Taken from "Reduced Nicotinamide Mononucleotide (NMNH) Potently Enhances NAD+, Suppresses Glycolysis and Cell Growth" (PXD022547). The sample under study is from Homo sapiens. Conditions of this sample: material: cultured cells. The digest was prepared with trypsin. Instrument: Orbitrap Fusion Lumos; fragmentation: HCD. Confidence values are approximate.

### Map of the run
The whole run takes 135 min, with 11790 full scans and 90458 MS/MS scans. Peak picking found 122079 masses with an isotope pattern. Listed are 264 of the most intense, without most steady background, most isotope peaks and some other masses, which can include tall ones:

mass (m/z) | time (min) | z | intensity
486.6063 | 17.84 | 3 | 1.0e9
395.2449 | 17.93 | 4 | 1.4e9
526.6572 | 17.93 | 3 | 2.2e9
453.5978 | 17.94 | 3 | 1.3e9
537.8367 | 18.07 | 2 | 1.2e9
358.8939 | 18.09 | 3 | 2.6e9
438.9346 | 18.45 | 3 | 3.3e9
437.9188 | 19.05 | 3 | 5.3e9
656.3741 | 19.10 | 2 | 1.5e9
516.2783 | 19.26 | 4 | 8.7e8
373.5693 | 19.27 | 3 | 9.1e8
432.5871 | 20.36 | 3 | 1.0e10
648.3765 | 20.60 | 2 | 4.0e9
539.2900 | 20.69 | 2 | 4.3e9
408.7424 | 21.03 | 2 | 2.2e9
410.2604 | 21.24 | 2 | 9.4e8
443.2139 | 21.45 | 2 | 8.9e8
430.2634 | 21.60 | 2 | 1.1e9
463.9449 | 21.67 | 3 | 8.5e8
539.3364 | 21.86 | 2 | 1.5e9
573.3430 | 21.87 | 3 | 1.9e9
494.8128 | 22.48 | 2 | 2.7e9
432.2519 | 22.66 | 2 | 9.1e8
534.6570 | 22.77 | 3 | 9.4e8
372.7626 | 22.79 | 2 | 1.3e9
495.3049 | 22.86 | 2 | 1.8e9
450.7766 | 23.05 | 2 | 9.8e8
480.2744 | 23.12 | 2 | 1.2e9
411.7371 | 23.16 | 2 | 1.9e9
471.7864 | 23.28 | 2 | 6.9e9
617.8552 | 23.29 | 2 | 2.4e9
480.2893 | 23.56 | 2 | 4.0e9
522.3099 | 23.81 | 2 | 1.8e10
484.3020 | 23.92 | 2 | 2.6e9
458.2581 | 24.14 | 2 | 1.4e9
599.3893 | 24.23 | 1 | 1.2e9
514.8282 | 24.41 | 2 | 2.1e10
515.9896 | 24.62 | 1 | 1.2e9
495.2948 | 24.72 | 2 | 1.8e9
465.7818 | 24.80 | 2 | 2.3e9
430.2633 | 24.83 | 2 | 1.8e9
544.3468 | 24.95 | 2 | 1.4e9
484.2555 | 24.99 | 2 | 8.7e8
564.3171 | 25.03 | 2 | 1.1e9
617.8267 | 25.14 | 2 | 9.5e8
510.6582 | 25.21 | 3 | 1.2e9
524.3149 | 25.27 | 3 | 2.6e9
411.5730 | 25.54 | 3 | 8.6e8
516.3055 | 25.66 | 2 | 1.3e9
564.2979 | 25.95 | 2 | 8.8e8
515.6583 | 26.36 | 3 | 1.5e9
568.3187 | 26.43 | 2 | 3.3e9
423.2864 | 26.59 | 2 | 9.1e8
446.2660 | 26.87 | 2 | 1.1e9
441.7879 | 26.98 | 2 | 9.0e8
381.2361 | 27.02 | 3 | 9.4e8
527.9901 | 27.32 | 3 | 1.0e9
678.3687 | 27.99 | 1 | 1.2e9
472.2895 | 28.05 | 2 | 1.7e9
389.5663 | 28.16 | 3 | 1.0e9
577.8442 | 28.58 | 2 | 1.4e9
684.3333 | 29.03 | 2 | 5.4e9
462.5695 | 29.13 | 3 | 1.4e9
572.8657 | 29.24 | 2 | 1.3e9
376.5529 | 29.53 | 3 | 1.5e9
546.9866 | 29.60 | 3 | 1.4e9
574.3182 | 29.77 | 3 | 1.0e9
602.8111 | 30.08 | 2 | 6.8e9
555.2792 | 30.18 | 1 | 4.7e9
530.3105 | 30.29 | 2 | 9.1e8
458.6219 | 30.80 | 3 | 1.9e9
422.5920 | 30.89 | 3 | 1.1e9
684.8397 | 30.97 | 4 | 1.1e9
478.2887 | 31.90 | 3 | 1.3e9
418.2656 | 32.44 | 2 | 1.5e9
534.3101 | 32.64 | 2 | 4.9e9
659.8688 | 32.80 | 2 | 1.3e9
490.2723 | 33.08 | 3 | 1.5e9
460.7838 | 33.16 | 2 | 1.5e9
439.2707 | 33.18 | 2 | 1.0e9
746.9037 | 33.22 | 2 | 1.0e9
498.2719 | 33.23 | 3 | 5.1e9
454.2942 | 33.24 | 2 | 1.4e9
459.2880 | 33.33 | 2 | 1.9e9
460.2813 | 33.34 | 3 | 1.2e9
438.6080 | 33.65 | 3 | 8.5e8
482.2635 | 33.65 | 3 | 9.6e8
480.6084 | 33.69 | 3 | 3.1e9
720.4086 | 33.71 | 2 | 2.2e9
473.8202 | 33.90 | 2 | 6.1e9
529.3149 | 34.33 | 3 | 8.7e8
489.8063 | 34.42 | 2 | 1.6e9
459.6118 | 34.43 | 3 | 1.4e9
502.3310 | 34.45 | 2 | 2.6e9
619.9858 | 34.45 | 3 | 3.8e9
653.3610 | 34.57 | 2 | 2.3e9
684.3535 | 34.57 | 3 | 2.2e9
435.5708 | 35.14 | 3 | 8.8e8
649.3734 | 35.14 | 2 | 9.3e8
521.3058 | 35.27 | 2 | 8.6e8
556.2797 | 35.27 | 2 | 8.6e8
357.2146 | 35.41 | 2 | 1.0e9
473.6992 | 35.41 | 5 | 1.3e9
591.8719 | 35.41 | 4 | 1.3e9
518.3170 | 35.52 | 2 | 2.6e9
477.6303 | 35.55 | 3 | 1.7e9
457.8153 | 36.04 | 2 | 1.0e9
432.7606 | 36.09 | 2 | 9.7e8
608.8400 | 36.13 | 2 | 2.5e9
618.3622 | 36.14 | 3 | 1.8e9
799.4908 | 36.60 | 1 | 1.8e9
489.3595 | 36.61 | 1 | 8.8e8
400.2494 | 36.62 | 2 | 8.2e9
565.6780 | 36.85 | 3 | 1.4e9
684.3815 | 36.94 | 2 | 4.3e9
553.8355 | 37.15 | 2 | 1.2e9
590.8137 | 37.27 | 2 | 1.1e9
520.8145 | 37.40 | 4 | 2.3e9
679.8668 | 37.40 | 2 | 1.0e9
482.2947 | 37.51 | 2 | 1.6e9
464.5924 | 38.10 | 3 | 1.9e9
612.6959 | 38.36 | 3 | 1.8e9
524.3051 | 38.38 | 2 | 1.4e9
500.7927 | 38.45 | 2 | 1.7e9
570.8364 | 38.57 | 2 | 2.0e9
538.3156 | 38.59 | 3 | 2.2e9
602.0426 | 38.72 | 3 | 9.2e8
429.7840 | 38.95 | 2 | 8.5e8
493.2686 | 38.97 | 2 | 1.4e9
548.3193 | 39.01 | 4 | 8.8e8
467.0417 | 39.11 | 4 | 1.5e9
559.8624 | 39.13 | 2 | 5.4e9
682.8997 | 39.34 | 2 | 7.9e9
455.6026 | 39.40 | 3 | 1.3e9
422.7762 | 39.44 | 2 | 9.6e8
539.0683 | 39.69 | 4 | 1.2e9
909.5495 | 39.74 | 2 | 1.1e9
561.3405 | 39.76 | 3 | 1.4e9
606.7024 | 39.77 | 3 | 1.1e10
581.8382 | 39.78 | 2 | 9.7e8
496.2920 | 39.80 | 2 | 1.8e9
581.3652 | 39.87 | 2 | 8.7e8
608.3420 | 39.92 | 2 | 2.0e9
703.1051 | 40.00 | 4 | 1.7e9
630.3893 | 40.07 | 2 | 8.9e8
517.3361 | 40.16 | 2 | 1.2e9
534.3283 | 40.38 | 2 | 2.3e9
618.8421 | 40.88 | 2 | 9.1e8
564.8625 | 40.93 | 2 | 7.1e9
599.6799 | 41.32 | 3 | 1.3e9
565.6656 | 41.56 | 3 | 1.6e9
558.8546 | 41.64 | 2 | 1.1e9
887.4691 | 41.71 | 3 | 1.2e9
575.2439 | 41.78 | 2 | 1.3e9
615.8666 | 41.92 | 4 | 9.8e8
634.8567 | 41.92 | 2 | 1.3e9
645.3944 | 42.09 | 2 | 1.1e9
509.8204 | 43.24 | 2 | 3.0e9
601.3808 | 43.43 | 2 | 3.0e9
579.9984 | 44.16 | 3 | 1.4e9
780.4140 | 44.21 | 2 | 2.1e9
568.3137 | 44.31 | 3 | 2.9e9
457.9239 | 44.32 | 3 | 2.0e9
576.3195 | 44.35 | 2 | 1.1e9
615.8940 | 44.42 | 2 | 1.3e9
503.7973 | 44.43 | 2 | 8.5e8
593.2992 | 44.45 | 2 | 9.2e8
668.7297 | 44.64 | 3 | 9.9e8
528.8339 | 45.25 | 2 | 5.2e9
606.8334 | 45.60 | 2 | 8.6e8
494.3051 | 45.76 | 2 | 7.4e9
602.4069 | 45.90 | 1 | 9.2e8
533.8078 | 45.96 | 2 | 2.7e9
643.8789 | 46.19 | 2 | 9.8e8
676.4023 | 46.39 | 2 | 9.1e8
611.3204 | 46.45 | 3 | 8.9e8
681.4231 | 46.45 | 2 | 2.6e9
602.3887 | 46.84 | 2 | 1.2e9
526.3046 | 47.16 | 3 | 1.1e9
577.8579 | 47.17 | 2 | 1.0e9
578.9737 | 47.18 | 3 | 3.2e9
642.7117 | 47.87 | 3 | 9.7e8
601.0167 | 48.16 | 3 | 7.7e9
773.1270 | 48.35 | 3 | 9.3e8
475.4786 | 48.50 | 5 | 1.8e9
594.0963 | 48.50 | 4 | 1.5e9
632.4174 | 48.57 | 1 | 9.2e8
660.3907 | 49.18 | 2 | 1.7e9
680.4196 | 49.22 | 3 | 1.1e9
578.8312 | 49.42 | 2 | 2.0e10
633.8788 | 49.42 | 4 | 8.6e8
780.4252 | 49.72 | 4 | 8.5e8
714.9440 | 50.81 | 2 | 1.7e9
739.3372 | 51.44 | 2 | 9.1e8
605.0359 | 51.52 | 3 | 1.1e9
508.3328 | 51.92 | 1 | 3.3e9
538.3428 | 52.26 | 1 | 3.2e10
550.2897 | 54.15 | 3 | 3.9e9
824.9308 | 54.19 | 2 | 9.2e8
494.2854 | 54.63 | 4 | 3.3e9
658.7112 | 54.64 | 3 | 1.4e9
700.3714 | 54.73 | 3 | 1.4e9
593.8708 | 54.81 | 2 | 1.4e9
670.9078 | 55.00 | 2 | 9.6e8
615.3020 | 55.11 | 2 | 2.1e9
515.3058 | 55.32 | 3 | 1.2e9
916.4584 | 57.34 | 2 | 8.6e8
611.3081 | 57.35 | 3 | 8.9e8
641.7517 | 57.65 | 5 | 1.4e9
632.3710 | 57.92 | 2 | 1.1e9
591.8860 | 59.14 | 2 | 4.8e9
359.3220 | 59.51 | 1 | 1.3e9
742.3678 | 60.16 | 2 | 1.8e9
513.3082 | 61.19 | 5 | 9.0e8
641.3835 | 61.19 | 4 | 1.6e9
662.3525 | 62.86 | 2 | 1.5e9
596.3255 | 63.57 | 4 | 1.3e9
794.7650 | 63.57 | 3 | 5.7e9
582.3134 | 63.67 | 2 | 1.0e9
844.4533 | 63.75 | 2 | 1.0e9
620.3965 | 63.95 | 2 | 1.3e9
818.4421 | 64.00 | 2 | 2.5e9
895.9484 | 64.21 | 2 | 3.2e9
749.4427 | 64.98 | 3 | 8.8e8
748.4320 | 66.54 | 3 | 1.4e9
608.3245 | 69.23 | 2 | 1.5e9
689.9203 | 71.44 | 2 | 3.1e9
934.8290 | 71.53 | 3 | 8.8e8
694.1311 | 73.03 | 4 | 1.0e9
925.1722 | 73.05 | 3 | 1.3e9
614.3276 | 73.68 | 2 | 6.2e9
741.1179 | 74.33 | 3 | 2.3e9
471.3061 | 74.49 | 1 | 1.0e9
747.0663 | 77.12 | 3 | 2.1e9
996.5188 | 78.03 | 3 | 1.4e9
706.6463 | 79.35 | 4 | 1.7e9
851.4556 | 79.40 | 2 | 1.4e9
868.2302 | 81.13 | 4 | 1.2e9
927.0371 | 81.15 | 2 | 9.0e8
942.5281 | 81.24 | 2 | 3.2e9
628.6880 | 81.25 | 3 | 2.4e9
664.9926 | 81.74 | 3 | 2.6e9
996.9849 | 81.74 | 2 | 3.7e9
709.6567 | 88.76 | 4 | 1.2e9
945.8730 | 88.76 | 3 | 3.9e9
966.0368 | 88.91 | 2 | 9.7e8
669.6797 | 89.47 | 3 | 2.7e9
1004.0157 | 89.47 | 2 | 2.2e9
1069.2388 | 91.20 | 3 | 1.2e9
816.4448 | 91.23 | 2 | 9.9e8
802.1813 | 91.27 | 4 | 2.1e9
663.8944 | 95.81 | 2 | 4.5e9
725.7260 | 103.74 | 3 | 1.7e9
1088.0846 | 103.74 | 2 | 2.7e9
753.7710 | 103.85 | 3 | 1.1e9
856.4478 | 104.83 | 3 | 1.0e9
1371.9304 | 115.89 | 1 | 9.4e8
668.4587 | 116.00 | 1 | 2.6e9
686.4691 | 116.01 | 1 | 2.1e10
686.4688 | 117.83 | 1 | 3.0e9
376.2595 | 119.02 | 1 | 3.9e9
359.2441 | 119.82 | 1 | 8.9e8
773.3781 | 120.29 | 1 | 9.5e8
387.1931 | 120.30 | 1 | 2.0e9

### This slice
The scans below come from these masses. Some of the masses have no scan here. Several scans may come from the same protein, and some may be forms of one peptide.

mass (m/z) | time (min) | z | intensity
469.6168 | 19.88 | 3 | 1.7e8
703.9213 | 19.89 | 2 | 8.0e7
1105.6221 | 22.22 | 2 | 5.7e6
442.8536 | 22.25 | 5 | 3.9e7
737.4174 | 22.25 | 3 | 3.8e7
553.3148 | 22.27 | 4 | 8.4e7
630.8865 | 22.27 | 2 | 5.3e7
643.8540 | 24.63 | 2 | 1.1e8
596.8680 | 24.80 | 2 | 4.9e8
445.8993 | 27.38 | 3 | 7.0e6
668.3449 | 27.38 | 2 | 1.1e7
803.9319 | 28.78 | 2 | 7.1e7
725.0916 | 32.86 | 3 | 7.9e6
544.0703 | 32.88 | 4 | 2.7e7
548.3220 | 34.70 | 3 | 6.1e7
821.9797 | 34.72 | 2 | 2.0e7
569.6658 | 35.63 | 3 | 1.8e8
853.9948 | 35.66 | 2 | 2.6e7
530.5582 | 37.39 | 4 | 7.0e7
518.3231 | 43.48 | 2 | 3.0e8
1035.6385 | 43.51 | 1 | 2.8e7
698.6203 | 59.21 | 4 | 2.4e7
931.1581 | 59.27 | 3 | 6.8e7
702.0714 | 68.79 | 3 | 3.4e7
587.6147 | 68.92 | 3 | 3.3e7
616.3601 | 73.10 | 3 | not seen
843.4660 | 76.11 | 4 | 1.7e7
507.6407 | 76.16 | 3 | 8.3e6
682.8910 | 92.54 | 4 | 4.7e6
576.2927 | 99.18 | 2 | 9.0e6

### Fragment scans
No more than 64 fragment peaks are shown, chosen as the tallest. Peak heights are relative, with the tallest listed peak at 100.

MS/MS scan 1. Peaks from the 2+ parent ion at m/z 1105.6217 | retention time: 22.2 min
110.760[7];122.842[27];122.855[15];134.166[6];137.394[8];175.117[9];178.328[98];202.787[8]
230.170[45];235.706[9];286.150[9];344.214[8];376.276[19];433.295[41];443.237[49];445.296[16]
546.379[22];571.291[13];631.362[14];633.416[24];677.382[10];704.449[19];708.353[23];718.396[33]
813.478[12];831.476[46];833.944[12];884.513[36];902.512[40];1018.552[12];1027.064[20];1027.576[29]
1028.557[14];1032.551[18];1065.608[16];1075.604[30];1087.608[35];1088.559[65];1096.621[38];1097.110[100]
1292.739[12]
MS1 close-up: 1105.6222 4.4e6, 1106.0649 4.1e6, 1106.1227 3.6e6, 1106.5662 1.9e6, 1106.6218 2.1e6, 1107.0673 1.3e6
Leading candidate: SK[TMT6plex]VGSTENIK[TMT6plex]HQPGGGR (very high)
From: Microtubule-associated protein 4 (MAP4, P27816)
Annotation: 175.12 y1 | 230.17 cleaved tag | 443.24 y5 | 445.30 b2 | 571.29 y6 | 708.35 y7 | 833.94 y14++ | 884.51 b12++ | 1032.55 b8 | 1065.61 y8 | 1096.62 precursor-H2O++ | 1097.11 precursor-NH3++ | 1292.74 y10

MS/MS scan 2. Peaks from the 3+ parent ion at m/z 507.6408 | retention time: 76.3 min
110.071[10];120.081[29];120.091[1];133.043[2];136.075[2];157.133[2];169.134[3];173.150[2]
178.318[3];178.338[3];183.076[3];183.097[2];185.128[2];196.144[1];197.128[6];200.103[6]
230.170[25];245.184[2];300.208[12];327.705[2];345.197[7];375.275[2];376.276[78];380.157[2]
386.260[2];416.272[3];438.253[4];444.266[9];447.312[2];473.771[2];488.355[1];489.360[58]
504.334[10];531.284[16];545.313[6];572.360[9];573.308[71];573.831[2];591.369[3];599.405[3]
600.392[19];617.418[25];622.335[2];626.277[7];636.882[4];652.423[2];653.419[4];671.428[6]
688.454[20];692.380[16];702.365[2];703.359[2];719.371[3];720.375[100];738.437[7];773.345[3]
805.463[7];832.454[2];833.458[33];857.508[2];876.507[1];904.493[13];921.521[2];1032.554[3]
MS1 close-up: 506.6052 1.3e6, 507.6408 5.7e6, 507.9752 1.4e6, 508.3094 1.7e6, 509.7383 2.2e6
Leading candidate: [TMT6plex]-DVEFLAQLK[TMT6plex] (very high)
From: Phosphatidylinositol 5-phosphate 4-kinase type-2 alpha (PIP4K2A, P48426) (or a close relative)
Annotation: 120.08 imm. F | 157.13 int. LA-CO | 185.13 int. LA | 200.10 int. AQ | 230.17 cleaved tag | 245.18 y2++ | 345.20 b1 | 376.28 y1 | 416.27 a2 | 444.27 b2 | 489.36 y2 | 545.31 a3 | 573.31 b3 | 599.41 y3-H2O | 600.39 y3-NH3 | 617.42 y3 | 671.43 y4-NH3 | 688.45 y4 | 692.38 a4 | 702.37 b4-H2O | 720.38 b4 | 805.46 a5 | 833.46 b5 | 876.51 a6 | 904.49 b6 | 1032.55 b7

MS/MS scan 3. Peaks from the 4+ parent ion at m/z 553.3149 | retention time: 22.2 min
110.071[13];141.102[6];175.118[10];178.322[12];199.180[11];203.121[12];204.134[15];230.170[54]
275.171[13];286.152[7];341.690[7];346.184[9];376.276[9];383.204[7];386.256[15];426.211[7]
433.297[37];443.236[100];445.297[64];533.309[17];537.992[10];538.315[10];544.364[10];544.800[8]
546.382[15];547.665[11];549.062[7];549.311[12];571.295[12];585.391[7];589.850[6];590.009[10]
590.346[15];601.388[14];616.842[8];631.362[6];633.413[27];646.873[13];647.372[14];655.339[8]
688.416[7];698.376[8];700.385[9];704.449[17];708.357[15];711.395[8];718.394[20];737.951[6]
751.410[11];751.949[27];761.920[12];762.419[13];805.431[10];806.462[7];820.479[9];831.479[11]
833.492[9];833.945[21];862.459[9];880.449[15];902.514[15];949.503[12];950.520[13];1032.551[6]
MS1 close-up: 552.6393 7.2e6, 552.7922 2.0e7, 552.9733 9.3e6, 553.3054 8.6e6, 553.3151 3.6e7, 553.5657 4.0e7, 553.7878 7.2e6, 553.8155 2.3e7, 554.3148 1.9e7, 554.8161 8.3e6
The same neutral mass as scan 1, in a different charge state and at about the same time. Shared peaks include scan 1's b2, b8, y1, y5, y6, y7 and y14++.
Leading candidate: SK[TMT6plex]VGSTENIK[TMT6plex]HQPGGGR (very high)
From: Microtubule-associated protein 4 (MAP4, P27816)
Annotation: 110.07 imm. H | 175.12 y1 | 230.17 cleaved tag | 286.15 y6++ | 346.18 y4 | 426.21 y5-NH3 | 443.24 y5 | 445.30 b2 | 533.31 y8++ | 544.36 b3 | 549.06 precursor-NH3++++ | 549.31 precursor-NH3++++ 13C | 571.30 y6 | 585.39 int. NIK[TMT6plex] | 589.85 y9++ | 590.01 b12+++ | 590.35 b12+++ 13C | 601.39 b4 | 646.87 y10++ | 647.37 y10++ 13C | 688.42 b5 | 708.36 y7 | 711.40 y11++ | 751.95 b10++ | 761.92 y12++ | 762.42 y12++ 13C | 805.43 y13++ | 820.48 b11++ | 833.95 y14++ | 1032.55 b8

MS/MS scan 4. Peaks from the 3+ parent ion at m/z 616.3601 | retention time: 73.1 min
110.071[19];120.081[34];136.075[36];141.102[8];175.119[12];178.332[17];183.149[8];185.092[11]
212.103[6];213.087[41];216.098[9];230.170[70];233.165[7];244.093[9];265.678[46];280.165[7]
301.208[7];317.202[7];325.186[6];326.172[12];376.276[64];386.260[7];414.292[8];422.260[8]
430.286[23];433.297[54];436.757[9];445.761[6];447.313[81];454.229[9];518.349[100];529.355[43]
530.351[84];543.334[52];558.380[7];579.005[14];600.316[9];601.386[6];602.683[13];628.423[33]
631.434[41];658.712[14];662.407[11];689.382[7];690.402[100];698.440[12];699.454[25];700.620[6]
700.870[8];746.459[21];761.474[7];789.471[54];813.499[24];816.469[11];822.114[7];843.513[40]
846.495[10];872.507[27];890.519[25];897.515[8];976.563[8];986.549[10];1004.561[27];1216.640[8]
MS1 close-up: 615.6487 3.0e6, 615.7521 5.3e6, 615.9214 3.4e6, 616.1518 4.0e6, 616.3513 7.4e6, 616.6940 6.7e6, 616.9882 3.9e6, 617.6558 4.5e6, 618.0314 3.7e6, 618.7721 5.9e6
Leading candidate: [TMT6plex]-ALEFVTNPDIAAK[TMT6plex] (very high)
From: Small subunit processome component 20 homolog (UTP20, O75691)
Annotation: 120.08 imm. F | 185.09 int. PD-CO | 212.10 int. NP | 213.09 int. PD | 216.10 int. TN | 230.17 cleaved tag | 301.21 b1 | 326.17 int. PDI | 376.28 y1 | 414.29 b2 | 422.26 y6++ | 430.29 y2-NH3 | 447.31 y2 | 518.35 y3 | 543.33 b3 | 631.43 y4 | 662.41 a4 | 690.40 b4 | 746.46 y5 | 761.47 a5 | 789.47 b5 | 843.51 y6 | 872.51 b6-H2O | 890.52 b6 | 986.55 b7-H2O | 1004.56 b7 | 1216.64 b9
Probable second peptide in the scan: [TMT6plex]-SIVVANYEESIK[TMT6plex]MPINEPAPGK[TMT6plex] (5+), giving 433.30 y2 | 529.36 b3 | 530.35 y3 | 601.39 y4 | 628.42 b4 | 698.44 y5 | 813.50 b6 | 976.56 b7

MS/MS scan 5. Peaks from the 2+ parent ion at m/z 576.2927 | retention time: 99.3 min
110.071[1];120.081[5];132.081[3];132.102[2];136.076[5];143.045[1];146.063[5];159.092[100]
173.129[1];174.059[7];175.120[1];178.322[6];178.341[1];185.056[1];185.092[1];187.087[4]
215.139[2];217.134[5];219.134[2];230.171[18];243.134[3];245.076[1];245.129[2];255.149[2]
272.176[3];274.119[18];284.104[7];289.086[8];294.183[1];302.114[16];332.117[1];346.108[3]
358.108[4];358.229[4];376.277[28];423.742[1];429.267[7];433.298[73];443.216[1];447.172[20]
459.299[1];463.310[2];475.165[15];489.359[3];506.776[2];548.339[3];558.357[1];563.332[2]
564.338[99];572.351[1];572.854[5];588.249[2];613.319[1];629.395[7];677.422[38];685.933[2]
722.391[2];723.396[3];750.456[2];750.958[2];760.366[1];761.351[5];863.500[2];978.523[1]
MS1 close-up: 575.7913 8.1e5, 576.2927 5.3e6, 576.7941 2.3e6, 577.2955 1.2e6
Leading candidate: [Acetyl]-MDWLMGK[TMT6plex] (very high)
From: MOB kinase activator 2 (MOB2, Q70IA6)
Annotation: 146.06 a1 | 159.09 imm. W | 174.06 b1 | 230.17 cleaved tag | 274.12 int. DW-CO | 289.09 b2 | 302.11 int. DW | 376.28 y1 | 423.74 y5-NH3++ | 433.30 y2 | 447.17 a3 | 475.17 b3 | 564.34 y3 | 588.25 b4 | 677.42 y4 | 863.50 y5 | 978.52 y6

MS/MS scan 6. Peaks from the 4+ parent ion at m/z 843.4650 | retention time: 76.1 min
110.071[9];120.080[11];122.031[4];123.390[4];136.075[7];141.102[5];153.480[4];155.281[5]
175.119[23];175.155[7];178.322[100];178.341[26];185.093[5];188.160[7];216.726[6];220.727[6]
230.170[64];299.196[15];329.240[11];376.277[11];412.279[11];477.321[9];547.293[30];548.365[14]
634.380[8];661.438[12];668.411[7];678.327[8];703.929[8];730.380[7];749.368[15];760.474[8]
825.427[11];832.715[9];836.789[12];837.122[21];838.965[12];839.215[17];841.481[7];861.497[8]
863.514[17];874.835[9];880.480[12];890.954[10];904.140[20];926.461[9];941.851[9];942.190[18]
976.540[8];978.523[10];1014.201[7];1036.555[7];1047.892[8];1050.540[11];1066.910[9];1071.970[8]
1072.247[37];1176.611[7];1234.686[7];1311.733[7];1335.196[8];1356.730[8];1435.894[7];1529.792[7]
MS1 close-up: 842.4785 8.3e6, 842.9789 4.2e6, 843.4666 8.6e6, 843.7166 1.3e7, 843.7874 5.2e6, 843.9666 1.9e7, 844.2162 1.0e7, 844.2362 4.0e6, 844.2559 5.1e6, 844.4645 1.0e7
Leading candidate: [TMT6plex]-TTDMAPSK[TMT6plex]ETEMALAK[TMT6plex]DMALATK[TMT6plex] (very high)
From: Microtubule-associated protein 4 (MAP4, P27816)
Annotation: 230.17 cleaved tag | 376.28 y1 | 477.32 y2 | 547.29 b3 | 548.37 y3 | 661.44 y4 | 668.41 y8++ | 678.33 b4 | 703.93 y9++ | 749.37 b5 | 760.47 y10++ | 825.43 b11++ | 836.79 b17+++ | 837.12 b17+++ 13C | 838.97 precursor-H2O++++ | 839.22 precursor-NH3++++ | 861.50 y12++ | 863.51 y6 | 874.84 y18+++ | 890.95 b12++ | 904.14 b19+++ | 926.46 b13++ | 941.85 b20+++ | 942.19 y20+++ | 976.54 y14++ | 1014.20 y22+++ | 1311.73 y18++

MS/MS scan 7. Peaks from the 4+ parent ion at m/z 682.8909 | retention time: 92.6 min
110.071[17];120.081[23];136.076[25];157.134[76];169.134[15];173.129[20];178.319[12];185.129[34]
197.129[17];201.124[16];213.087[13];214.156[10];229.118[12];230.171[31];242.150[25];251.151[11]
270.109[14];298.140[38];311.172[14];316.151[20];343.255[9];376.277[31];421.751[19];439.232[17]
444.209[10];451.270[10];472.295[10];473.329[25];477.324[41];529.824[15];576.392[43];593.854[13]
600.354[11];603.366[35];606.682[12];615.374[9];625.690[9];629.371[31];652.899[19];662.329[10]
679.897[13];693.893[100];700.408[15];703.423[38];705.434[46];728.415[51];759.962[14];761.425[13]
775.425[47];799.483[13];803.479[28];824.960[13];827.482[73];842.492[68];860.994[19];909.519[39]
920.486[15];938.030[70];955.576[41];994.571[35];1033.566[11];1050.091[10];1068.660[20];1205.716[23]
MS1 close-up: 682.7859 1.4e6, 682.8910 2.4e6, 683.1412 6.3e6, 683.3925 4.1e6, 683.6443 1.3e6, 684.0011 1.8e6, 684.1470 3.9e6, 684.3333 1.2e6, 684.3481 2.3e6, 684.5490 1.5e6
Leading candidate: ALLDSLQLGPDSLTVHLIHEVTK[TMT6plex] (very high)
From: Neutral alpha-glucosidase AB (GANAB, Q14697)
Annotation: 110.07 imm. H | 157.13 a2 | 173.13 int. SL-CO | 185.13 b2 | 201.12 int. SL | 213.09 int. PD | 214.16 int. LQ-CO | 229.12 int. LD | 230.17 cleaved tag | 242.15 int. LQ | 251.15 int. HL | 270.11 int. GPD | 298.14 int. LDS-H2O | 316.15 int. LDS | 376.28 y1 | 421.75 y5++ | 444.21 int. DSLQ | 451.27 int. LTVH | 477.32 y2 | 576.39 y3 | 603.37 y8++ | 606.68 y14+++ | 625.69 y15+++ | 652.90 y9++ | 703.42 y10++ | 705.43 y4 | 759.96 y11++ | 803.48 y12++ | 842.49 y5 | 860.99 y13++ | 909.52 y14++ | 938.03 y15++ | 955.58 y6 | 994.57 y16++ | 1050.09 y17-NH3++ | 1068.66 y7 | 1205.72 y8

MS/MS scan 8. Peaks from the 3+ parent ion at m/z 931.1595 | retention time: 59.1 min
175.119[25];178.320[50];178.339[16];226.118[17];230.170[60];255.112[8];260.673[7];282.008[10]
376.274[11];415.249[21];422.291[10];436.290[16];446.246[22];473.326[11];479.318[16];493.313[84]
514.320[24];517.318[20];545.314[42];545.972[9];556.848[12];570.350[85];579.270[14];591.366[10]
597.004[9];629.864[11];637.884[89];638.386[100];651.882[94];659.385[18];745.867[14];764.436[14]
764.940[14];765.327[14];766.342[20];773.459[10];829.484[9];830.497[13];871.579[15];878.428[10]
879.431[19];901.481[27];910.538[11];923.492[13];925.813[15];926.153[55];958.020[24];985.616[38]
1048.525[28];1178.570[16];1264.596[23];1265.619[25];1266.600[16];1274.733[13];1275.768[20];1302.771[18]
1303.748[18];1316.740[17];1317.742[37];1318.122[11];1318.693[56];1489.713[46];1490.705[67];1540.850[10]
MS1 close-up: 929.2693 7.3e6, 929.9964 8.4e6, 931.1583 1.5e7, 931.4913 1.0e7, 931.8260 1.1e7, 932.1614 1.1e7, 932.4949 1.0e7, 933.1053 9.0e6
Leading candidate: [TMT6plex]-GQVK[TMT6plex]NPGYPQSEGLLGEC[Carbamidomethyl]MIR (very high)
From: Endophilin-A2 (SH3GL1, Q99961)
Annotation: 175.12 y1 | 230.17 cleaved tag | 415.25 b2 | 436.29 b4++ | 493.31 b5++ | 514.32 b3 | 570.35 b7++ | 579.27 y4 | 651.88 b8++ | 764.44 b10++ | 764.94 b10++ 13C | 765.33 y6 | 871.58 b4 | 878.43 y7 | 985.62 b5 | 1048.53 y9 | 1264.60 y11 | 1302.77 b8 | 1489.71 y13 | 1490.71 y13 13C

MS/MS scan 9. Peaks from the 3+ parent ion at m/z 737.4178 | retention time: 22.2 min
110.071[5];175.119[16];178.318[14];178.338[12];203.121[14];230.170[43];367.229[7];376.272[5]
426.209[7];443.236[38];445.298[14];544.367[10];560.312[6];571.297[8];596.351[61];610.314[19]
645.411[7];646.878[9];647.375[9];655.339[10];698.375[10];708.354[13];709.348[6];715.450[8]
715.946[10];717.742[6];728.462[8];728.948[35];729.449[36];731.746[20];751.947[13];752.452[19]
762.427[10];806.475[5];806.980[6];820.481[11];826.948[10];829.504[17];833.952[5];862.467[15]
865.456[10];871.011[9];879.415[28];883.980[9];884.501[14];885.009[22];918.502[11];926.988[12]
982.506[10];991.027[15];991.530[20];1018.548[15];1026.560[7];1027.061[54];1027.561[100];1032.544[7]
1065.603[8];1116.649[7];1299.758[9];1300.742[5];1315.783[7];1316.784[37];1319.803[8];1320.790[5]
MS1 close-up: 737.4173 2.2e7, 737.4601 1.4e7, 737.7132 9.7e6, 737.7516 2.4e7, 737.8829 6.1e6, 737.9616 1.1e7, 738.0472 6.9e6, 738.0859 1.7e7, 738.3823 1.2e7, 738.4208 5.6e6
Same neutral mass as scan 3, at another charge and at about the same time. Shared peaks include that scan's b10++, b11++, y1, y5, y6, y7, y10++ and y14++.
Leading candidate: SK[TMT6plex]VGSTENIK[TMT6plex]HQPGGGR (very high)
From: Microtubule-associated protein 4 (MAP4, P27816)
Annotation: 110.07 imm. H | 175.12 y1 | 230.17 cleaved tag | 426.21 y5-NH3 | 443.24 y5 | 445.30 b2 | 544.37 b3 | 571.30 y6 | 646.88 y10++ | 647.38 y10++ 13C | 708.35 y7 | 731.75 precursor-NH3+++ | 751.95 b10++ | 752.45 b10++ 13C | 820.48 b11++ | 833.95 y14++ | 884.50 b12++ | 885.01 b12++ 13C | 918.50 b7 | 1018.55 b16++ | 1032.54 b8 | 1065.60 y8

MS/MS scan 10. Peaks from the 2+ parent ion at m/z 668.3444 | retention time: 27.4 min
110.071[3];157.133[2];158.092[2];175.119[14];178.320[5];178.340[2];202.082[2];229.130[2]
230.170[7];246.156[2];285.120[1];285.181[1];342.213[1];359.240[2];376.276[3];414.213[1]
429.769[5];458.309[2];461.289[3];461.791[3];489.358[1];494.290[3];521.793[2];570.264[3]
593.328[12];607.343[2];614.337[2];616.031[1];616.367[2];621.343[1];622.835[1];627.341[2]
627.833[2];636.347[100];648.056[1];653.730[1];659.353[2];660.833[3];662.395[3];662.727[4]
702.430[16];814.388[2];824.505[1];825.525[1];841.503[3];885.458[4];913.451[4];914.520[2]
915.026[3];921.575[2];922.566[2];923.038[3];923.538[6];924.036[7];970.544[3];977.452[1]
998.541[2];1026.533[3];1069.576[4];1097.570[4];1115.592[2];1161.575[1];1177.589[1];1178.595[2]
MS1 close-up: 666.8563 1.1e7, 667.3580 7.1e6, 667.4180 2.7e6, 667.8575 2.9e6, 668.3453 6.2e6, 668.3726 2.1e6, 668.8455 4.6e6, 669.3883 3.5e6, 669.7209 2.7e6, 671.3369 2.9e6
Leading candidate: SGGM[Oxidation]ERPFVLAR (very high)
From: Neutral alpha-glucosidase AB (GANAB, Q14697)
Annotation: 158.09 y1-NH3 | 175.12 y1 | 202.08 b3 | 229.13 y2-NH3 | 246.16 y2 | 285.12 b4-CH4SO | 342.21 y3-NH3 | 359.24 y3 | 429.77 y7++ | 458.31 y4 | 494.29 y8++ | 570.26 b6-CH4SO | 636.35 precursor-CH4SO++ | 702.43 y6 | 814.39 b8-CH4SO | 841.50 y7-NH3 | 913.45 b9-CH4SO | 970.54 y8-NH3 | 977.45 b9 | 1026.53 b10-CH4SO | 1097.57 b11-CH4SO | 1161.58 b11

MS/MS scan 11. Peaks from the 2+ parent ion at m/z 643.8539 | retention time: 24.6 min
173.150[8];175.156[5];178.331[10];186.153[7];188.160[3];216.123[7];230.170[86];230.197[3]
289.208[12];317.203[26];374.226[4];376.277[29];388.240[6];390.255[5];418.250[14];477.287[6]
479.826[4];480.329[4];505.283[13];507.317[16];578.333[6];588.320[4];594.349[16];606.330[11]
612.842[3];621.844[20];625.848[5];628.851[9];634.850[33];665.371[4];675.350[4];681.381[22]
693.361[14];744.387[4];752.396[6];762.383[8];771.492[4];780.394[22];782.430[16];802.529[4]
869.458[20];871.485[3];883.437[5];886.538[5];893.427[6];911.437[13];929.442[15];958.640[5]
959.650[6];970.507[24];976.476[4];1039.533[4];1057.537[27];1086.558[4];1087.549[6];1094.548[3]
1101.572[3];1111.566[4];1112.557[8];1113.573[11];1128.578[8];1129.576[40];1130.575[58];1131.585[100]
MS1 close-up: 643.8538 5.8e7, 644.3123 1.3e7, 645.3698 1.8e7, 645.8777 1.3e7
Leading candidate: [TMT6plex]-STSTSSMK[TMT6plex] (very high)
From: Microtubule-associated protein 4 (MAP4, P27816)
Annotation: 230.17 cleaved tag | 289.21 a1 | 317.20 b1 | 376.28 y1 | 390.26 a2 | 418.25 b2 | 477.29 a3 | 505.28 b3 | 507.32 y2 | 578.33 a4 | 588.32 b4-H2O | 594.35 y3 | 606.33 b4 | 634.85 precursor-H2O++ | 665.37 a5 | 675.35 b5-H2O | 681.38 y4 | 693.36 b5 | 752.40 a6 | 762.38 b6-H2O | 780.39 b6 | 782.43 y5 | 869.46 y6 | 883.44 a7 | 893.43 b7-H2O | 911.44 b7 | 970.51 y7

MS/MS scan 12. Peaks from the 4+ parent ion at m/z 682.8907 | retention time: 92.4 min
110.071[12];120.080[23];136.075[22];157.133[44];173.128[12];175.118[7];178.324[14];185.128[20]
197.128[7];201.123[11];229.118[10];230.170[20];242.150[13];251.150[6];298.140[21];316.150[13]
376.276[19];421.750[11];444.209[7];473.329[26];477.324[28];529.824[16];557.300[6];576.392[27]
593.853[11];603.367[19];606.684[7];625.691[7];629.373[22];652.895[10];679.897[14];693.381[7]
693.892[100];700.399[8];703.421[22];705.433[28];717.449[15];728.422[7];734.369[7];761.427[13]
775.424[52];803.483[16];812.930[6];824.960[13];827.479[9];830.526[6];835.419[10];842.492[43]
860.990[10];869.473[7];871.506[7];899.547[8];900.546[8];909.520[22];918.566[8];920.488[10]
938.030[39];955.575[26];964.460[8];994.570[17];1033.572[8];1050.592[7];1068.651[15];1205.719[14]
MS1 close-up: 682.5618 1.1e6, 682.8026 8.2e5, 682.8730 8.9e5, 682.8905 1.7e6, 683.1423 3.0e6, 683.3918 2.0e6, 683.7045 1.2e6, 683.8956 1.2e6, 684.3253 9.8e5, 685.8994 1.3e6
Same precursor as scan 7 and at about the same time. Recurring here: scan 7's y10++, y12++, y13++, y14++, y14+++, y15++, y15+++ and y16++.
Leading candidate: ALLDSLQLGPDSLTVHLIHEVTK[TMT6plex] (very high)
From: Neutral alpha-glucosidase AB (GANAB, Q14697)
Annotation: 110.07 imm. H | 157.13 a2 | 173.13 int. SL-CO | 185.13 b2 | 201.12 int. SL | 229.12 int. LD | 230.17 cleaved tag | 242.15 int. LQ | 251.15 int. HL | 298.14 int. LDS-H2O | 316.15 int. LDS | 376.28 y1 | 421.75 y5++ | 444.21 int. DSLQ | 477.32 y2 | 576.39 y3 | 603.37 y8++ | 606.68 y14+++ | 625.69 y15+++ | 652.90 y9++ | 703.42 y10++ | 705.43 y4 | 803.48 y12++ | 842.49 y5 | 860.99 y13++ | 909.52 y14++ | 938.03 y15++ | 955.58 y6 | 994.57 y16++ | 1068.65 y7 | 1205.72 y8

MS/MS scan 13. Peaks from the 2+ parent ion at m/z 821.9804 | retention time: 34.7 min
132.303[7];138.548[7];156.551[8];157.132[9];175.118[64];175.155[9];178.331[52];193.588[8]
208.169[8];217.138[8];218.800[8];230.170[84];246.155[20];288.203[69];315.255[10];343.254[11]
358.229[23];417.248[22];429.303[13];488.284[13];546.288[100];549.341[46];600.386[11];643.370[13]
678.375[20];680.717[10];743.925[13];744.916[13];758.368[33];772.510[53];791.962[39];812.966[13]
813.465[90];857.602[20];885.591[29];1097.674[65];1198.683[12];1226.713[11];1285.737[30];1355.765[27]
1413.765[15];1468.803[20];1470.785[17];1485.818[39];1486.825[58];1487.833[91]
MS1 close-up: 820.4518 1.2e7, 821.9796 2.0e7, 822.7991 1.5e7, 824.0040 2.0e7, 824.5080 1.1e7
Leading candidate: [TMT6plex]-QGK[TMT6plex]IPDEELR (very high)
From: Endophilin-A2 (SH3GL1, Q99961) (or a close relative)
Annotation: 175.12 y1 | 230.17 cleaved tag | 288.20 y2 | 358.23 b1 | 417.25 y3 | 546.29 y4 | 549.34 b6++ | 643.37 y9++ | 678.38 b8++ | 758.37 y6 | 772.51 b3 | 812.97 precursor-H2O++ | 813.47 precursor-NH3++ | 857.60 a4 | 885.59 b4 | 1097.67 b6 | 1226.71 b7 | 1285.74 y9 | 1355.77 b8

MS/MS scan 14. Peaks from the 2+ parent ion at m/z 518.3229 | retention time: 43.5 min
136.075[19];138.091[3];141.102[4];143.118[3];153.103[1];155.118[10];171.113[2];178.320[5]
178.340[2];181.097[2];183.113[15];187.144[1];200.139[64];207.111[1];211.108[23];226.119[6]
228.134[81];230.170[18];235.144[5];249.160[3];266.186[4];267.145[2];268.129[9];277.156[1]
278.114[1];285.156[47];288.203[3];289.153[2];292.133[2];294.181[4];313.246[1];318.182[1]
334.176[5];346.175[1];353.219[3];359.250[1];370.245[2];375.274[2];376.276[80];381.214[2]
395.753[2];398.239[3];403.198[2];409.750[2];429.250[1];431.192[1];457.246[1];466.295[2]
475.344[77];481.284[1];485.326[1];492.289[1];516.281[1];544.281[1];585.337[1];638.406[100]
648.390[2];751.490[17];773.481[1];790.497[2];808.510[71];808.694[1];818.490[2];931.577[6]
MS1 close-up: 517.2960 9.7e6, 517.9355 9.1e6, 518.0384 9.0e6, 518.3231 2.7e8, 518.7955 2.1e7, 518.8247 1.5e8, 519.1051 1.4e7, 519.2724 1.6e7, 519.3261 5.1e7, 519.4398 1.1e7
Leading candidate: NLGLYVK[TMT6plex] (very high)
From: Neutral alpha-glucosidase AB (GANAB, Q14697)
Annotation: 136.08 imm. Y | 143.12 int. LG-CO | 171.11 int. LG | 200.14 a2 | 211.11 b2-NH3 | 228.13 b2 | 230.17 cleaved tag | 249.16 int. LY-CO | 267.15 b3-H2O | 268.13 b3-NH3 | 277.16 int. LY | 285.16 b3 | 334.18 int. GLY | 359.25 y1-NH3 | 370.25 a4 | 376.28 y1 | 381.21 b4-NH3 | 398.24 b4 | 475.34 y2 | 544.28 b5-NH3 | 638.41 y3 | 751.49 y4 | 808.51 y5

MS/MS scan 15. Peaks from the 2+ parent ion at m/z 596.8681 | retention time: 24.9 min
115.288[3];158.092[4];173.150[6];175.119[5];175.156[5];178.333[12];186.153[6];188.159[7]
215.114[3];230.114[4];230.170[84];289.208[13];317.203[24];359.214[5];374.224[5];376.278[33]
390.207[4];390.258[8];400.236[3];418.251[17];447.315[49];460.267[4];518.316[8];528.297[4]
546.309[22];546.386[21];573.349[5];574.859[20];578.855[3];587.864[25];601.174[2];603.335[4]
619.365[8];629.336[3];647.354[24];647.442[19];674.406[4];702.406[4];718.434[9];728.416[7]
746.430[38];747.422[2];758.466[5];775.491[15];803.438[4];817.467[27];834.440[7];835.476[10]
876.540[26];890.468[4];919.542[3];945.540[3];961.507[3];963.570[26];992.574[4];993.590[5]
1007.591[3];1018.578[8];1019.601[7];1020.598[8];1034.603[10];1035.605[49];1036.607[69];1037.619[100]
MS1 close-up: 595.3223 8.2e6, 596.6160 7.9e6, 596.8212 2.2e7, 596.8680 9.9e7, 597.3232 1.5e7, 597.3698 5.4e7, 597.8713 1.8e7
Leading candidate: [TMT6plex]-STQTVAK[TMT6plex] (very high)
From: Microtubule-associated protein 4 (MAP4, P27816)
Annotation: 230.11 int. TQ | 230.17 cleaved tag | 289.21 a1 | 317.20 b1 | 376.28 y1 | 390.26 a2 | 400.24 b2-H2O | 418.25 b2 | 447.32 y2 | 518.32 a3 | 528.30 b3-H2O | 546.31 b3 | 546.39 y3 | 587.86 precursor-H2O++ | 619.37 a4 | 647.35 b4 | 718.43 a5 | 728.42 b5-H2O | 746.43 b5 | 758.47 y5-NH3 | 775.49 y5 | 817.47 b6 | 876.54 y6

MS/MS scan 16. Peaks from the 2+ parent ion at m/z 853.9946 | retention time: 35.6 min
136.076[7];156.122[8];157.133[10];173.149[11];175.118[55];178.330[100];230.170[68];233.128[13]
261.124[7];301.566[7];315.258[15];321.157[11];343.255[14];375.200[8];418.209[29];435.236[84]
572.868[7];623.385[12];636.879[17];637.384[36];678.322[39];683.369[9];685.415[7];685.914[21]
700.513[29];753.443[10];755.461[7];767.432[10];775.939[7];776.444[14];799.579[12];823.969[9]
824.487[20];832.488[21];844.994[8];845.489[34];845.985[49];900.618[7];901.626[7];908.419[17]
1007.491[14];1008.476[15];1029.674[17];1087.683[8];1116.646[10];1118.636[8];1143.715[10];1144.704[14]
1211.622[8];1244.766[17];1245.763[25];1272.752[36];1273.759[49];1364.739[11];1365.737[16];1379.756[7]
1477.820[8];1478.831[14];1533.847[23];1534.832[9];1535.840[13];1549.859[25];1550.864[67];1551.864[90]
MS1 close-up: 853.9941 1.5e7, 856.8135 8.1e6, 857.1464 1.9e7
Leading candidate: [TMT6plex]-LK[TMT6plex]VTEGGEPYR (very high)
From: Neutral alpha-glucosidase AB (GANAB, Q14697)
Annotation: 136.08 imm. Y | 175.12 y1 | 230.17 cleaved tag | 315.26 a1 | 321.16 y2-NH3 | 343.26 b1 | 418.21 y3-NH3 | 435.24 y3 | 636.88 b8++ | 678.32 y6 | 685.42 b9++ | 700.51 b2 | 799.58 b3 | 844.99 precursor-H2O++ | 845.49 precursor-NH3++ | 845.99 precursor-NH3++ 13C | 900.62 b4 | 901.63 b4 13C | 908.42 y8 | 1007.49 y9 | 1029.67 b5 | 1143.72 b7 | 1244.77 a8 | 1245.76 a8 13C | 1272.75 b8 | 1273.76 b8 13C | 1364.74 y10 | 1365.74 y10 13C

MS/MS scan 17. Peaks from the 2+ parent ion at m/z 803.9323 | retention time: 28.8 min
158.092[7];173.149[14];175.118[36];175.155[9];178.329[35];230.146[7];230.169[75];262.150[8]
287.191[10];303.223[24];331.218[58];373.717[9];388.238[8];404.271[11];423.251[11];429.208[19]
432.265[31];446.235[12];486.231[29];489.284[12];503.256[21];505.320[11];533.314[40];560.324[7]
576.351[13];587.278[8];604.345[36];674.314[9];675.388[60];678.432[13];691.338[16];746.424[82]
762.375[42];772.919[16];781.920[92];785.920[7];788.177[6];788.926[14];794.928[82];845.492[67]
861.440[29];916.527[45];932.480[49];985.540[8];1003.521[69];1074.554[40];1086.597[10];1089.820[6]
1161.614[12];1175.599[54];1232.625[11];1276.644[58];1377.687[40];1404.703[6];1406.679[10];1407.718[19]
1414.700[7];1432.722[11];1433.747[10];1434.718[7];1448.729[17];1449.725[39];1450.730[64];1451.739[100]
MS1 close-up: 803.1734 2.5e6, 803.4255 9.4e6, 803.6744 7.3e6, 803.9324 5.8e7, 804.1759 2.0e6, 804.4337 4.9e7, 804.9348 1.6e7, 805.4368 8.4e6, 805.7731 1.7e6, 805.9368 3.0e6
Leading candidate: [TMT6plex]-TTTAAAVASTGPSSR (very high)
From: Microtubule-associated protein 4 (MAP4, P27816)
Annotation: 158.09 y1-NH3 | 175.12 y1 | 230.17 cleaved tag | 262.15 y2 | 303.22 a1 | 331.22 b1 | 404.27 a2 | 429.21 y4-NH3 | 432.27 b2 | 446.24 y4 | 486.23 y5-NH3 | 503.26 y5 | 505.32 a3 | 533.31 b3 | 576.35 a4 | 587.28 y6-NH3 | 604.35 b4 | 674.31 y7-NH3 | 675.39 b5 | 691.34 y7 | 746.42 b6 | 762.38 y8 | 794.93 precursor-H2O++ | 845.49 b7 | 861.44 y9 | 916.53 b8 | 932.48 y10 | 1003.52 y11 | 1074.55 y12 | 1086.60 b10-H2O | 1175.60 y13 | 1276.64 y14

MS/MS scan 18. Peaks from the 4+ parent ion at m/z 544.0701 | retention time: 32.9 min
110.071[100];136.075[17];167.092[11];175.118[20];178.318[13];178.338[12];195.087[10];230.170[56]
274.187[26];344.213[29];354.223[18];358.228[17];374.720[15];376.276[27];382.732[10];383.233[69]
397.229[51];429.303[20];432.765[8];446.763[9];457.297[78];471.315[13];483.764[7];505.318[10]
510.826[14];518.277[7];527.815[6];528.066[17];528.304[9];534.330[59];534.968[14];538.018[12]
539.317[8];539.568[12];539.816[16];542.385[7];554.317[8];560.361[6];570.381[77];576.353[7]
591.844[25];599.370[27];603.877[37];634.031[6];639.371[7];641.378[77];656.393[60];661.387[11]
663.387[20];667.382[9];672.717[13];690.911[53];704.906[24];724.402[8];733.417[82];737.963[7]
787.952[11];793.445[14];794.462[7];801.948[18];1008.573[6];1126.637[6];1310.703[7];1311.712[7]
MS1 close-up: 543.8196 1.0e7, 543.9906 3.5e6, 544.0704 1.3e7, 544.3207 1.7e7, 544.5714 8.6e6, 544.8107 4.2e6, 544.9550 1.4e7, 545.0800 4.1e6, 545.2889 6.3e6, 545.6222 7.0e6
Leading candidate: [TMT6plex]-QLQGHVVDGHK[TMT6plex]LEVR (very high)
From: Probable RNA-binding protein 19 (RBM19, Q9Y4C8)
Annotation: 110.07 imm. H | 167.09 int. GH-CO | 175.12 y1 | 195.09 int. GH | 230.17 cleaved tag | 274.19 y2 | 358.23 b1 | 397.23 b5++ | 446.76 b6++ | 471.32 b2 | 534.33 y7++ | 539.57 precursor-H2O++++ | 539.82 precursor-NH3++++ | 591.84 y8++ | 599.37 b3 | 634.03 b13+++ | 639.37 b4-NH3 | 641.38 y9++ | 656.39 b4 | 690.91 y10++ | 787.95 y12++ | 793.45 b5

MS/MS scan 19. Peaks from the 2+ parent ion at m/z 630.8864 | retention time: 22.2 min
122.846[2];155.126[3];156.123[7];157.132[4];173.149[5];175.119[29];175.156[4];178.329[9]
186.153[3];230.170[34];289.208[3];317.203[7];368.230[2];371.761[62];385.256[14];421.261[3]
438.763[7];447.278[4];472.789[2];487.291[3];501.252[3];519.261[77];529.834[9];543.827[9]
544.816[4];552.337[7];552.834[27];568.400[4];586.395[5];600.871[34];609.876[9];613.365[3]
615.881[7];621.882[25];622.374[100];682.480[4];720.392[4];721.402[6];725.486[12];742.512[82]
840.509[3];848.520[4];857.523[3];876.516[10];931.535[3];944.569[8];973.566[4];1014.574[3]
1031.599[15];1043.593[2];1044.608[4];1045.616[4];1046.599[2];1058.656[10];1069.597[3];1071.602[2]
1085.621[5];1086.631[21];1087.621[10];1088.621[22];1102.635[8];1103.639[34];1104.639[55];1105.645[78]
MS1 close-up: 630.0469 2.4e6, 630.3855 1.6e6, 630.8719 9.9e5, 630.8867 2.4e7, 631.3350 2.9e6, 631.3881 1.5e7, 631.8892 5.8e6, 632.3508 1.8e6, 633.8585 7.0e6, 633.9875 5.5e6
Leading candidate: [TMT6plex]-SSDK[TMT6plex]PIR (moderate)
From: Endophilin-A2 (SH3GL1, Q99961), if the peptide is right
Annotation: 175.12 y1 | 230.17 cleaved tag | 289.21 a1 | 317.20 b1 | 368.23 y3-NH3 | 371.76 y4++ | 385.26 y3 | 438.76 b4++ | 472.79 y6++ | 487.29 b5++ | 501.25 b3-H2O | 519.26 b3 | 543.83 b6++ | 568.40 int. K[TMT6plex]PI | 621.88 precursor-H2O++ | 622.37 precursor-NH3++ | 725.49 y4-NH3 | 742.51 y4 | 840.51 y5-NH3 | 848.52 a4 | 876.52 b4 | 944.57 y6 | 973.57 b5

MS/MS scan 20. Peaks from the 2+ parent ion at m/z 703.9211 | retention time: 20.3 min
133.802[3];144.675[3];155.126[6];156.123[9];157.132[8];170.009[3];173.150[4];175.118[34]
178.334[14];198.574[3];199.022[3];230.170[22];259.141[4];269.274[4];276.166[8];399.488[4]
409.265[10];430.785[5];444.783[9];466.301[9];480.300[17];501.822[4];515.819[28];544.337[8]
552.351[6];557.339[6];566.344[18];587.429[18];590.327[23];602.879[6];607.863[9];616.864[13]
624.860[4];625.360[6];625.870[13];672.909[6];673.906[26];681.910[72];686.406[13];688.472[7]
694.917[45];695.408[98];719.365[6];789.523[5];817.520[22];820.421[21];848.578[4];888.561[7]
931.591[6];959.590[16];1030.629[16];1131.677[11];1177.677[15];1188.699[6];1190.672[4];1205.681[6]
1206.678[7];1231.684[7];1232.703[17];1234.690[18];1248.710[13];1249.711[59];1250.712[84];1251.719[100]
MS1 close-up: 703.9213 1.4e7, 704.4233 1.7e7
Leading candidate: [TMT6plex]-K[TMT6plex]TEAAATTR (very high)
From: Microtubule-associated protein 4 (MAP4, P27816)
Annotation: 175.12 y1 | 230.17 cleaved tag | 259.14 y2-NH3 | 276.17 y2 | 444.78 b4++ | 480.30 b5++ | 515.82 b6++ | 557.34 b7-H2O++ | 566.34 b7++ | 587.43 b1 | 590.33 y6 | 607.86 b8-H2O++ | 616.86 b8++ | 688.47 b2 | 694.92 precursor-H2O++ | 695.41 precursor-NH3++ | 719.37 y7 | 789.52 a3 | 817.52 b3 | 820.42 y8 | 888.56 b4 | 931.59 a5 | 959.59 b5 | 1030.63 b6 | 1131.68 b7 | 1232.70 b8

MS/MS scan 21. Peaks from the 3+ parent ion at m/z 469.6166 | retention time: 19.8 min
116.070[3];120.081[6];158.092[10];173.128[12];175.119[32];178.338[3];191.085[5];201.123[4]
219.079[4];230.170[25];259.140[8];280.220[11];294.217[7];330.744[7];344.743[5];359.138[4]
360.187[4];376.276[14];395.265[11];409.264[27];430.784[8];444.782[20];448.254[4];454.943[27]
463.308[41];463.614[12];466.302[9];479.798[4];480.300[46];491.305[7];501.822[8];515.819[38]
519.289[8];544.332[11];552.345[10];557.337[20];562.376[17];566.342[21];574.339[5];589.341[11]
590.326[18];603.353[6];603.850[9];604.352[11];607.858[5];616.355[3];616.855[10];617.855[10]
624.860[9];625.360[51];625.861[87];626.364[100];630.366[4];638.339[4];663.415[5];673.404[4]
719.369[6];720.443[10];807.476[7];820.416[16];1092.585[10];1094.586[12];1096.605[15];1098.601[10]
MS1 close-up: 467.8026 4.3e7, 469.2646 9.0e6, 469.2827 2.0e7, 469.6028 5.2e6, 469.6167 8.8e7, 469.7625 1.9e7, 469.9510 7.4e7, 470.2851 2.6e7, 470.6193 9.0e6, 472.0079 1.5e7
Same neutral mass as scan 20, at another charge and at about the same time. The peaks in common include scan 20's b4++, b5++, b6++, b7++, y1, y6, y7 and y8.
Leading candidate: [TMT6plex]-K[TMT6plex]TEAAATTR (very high)
From: Microtubule-associated protein 4 (MAP4, P27816)
Annotation: 158.09 y1-NH3 | 175.12 y1 | 230.17 cleaved tag | 259.14 y2-NH3 | 294.22 b1++ | 344.74 b2++ | 360.19 y7++ | 409.26 b3++ | 444.78 b4++ | 448.25 y4 | 463.61 precursor-H2O+++ | 480.30 b5++ | 515.82 b6++ | 519.29 y5 | 557.34 b7-H2O++ | 566.34 b7++ | 590.33 y6 | 607.86 b8-H2O++ | 719.37 y7 | 820.42 y8

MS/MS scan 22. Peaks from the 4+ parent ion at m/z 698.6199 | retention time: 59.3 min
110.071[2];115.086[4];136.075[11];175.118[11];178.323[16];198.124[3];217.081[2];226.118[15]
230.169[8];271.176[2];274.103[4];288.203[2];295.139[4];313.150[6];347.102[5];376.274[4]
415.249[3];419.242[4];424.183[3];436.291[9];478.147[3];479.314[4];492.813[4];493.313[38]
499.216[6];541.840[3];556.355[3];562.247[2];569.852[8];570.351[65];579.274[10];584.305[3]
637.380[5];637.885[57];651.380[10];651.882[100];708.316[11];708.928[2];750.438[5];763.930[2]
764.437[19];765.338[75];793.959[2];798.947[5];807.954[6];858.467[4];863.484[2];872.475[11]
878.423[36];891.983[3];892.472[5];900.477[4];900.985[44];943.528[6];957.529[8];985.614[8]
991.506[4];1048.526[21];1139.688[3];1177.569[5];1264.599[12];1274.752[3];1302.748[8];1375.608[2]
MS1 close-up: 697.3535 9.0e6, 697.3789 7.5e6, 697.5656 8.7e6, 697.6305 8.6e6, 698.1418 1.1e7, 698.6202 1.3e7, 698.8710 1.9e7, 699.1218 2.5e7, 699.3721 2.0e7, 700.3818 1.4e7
The same neutral mass as scan 8, in a different charge state and at about the same time. The peaks in common include that scan's b8++, b10++, y1, y4, y6, y7, y9 and y11.
Leading candidate: [TMT6plex]-GQVK[TMT6plex]NPGYPQSEGLLGEC[Carbamidomethyl]MIR (very high)
From: Endophilin-A2 (SH3GL1, Q99961)
Annotation: 136.08 imm. Y | 175.12 y1 | 198.12 int. PQ-CO | 217.08 int. SE | 226.12 int. PQ | 230.17 cleaved tag | 271.18 y2-NH3 | 274.10 int. SEG | 288.20 y2 | 295.14 int. PQS-H2O | 313.15 int. PQS | 347.10 int. GEC[Carbamidomethyl] | 415.25 b2 | 419.24 y3 | 436.29 b4++ | 493.31 b5++ | 499.22 int. PQSEG | 541.84 b6++ | 562.25 y4-NH3 | 570.35 b7++ | 579.27 y4 | 651.88 b8++ | 708.32 y5 | 764.44 b10++ | 765.34 y6 | 798.95 b11-H2O++ | 807.95 b11++ | 872.48 b12++ | 878.42 y7 | 891.98 b13-H2O++ | 892.47 b13-NH3++ | 900.99 b13++ | 957.53 b14++ | 985.61 b5 | 991.51 y8 | 1048.53 y9 | 1139.69 b7 | 1177.57 y10 | 1264.60 y11 | 1302.75 b8

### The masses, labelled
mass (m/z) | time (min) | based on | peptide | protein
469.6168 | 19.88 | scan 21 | [TMT6plex]-K[TMT6plex]TEAAATTR | MAP4
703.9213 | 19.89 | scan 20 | [TMT6plex]-K[TMT6plex]TEAAATTR | MAP4
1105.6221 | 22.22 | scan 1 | SK[TMT6plex]VGSTENIK[TMT6plex]HQPGGGR | MAP4
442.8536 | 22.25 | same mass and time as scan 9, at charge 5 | SK[TMT6plex]VGSTENIK[TMT6plex]HQPGGGR | MAP4
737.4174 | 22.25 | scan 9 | SK[TMT6plex]VGSTENIK[TMT6plex]HQPGGGR | MAP4
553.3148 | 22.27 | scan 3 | SK[TMT6plex]VGSTENIK[TMT6plex]HQPGGGR | MAP4
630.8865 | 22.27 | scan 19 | [TMT6plex]-SSDK[TMT6plex]PIR (uncertain) | SH3GL1, if the peptide is right
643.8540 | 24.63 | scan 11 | [TMT6plex]-STSTSSMK[TMT6plex] | MAP4
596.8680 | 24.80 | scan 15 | [TMT6plex]-STQTVAK[TMT6plex] | MAP4
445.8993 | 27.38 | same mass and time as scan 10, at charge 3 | SGGM[Oxidation]ERPFVLAR | GANAB
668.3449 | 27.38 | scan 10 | SGGM[Oxidation]ERPFVLAR | GANAB
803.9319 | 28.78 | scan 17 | [TMT6plex]-TTTAAAVASTGPSSR | MAP4
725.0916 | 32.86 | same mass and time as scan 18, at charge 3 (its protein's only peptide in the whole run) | [TMT6plex]-QLQGHVVDGHK[TMT6plex]LEVR | RBM19 (rests on one peptide)
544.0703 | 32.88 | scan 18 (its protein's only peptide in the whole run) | [TMT6plex]-QLQGHVVDGHK[TMT6plex]LEVR | RBM19 (rests on one peptide)
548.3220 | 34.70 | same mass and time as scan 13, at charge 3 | [TMT6plex]-QGK[TMT6plex]IPDEELR | SH3GL1 (or a close relative)
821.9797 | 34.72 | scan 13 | [TMT6plex]-QGK[TMT6plex]IPDEELR | SH3GL1 (or a close relative)
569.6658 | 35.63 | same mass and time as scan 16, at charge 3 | [TMT6plex]-LK[TMT6plex]VTEGGEPYR | GANAB
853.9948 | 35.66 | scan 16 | [TMT6plex]-LK[TMT6plex]VTEGGEPYR | GANAB
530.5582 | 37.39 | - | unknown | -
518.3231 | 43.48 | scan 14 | NLGLYVK[TMT6plex] | GANAB
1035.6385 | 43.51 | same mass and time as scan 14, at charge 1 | NLGLYVK[TMT6plex] | GANAB
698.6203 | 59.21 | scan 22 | [TMT6plex]-GQVK[TMT6plex]NPGYPQSEGLLGEC[Carbamidomethyl]MIR | SH3GL1
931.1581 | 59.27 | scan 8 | [TMT6plex]-GQVK[TMT6plex]NPGYPQSEGLLGEC[Carbamidomethyl]MIR | SH3GL1
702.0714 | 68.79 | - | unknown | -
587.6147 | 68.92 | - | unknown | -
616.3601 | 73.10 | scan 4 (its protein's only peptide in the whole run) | [TMT6plex]-ALEFVTNPDIAAK[TMT6plex] | UTP20 (rests on one peptide)
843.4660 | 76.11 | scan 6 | [TMT6plex]-TTDMAPSK[TMT6plex]ETEMALAK[TMT6plex]DMALATK[TMT6plex] | MAP4
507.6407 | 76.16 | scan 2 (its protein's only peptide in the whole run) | [TMT6plex]-DVEFLAQLK[TMT6plex] | PIP4K2A (or a close relative) (rests on one peptide)
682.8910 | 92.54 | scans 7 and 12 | ALLDSLQLGPDSLTVHLIHEVTK[TMT6plex] | GANAB
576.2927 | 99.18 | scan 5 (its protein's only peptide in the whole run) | [Acetyl]-MDWLMGK[TMT6plex] | MOB2 (rests on one peptide)

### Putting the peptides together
- Scans 1, 3, 6, 9, 11, 15, 17, 20 and 21: 6 peptides of Microtubule-associated protein 4 (MAP4, P27816). These scans cover residues 247-269, 803-824, 863-870, 937-953 and 959-967 of its 1152 residues.
- Scans 7, 10, 12, 14 and 16: 4 peptides of Neutral alpha-glucosidase AB (GANAB, Q14697). These scans cover residues 62-84, 268-278, 485-491 and 591-602 of its 944 residues.
- Scans 8, 13 and 22: 2 peptides of Endophilin-A2 (SH3GL1, Q99961). These scans cover residues 79-99 and 175-184 of its 368 residues. 1 of the peptides could also come from a close relative. Scan 19 may belong here too.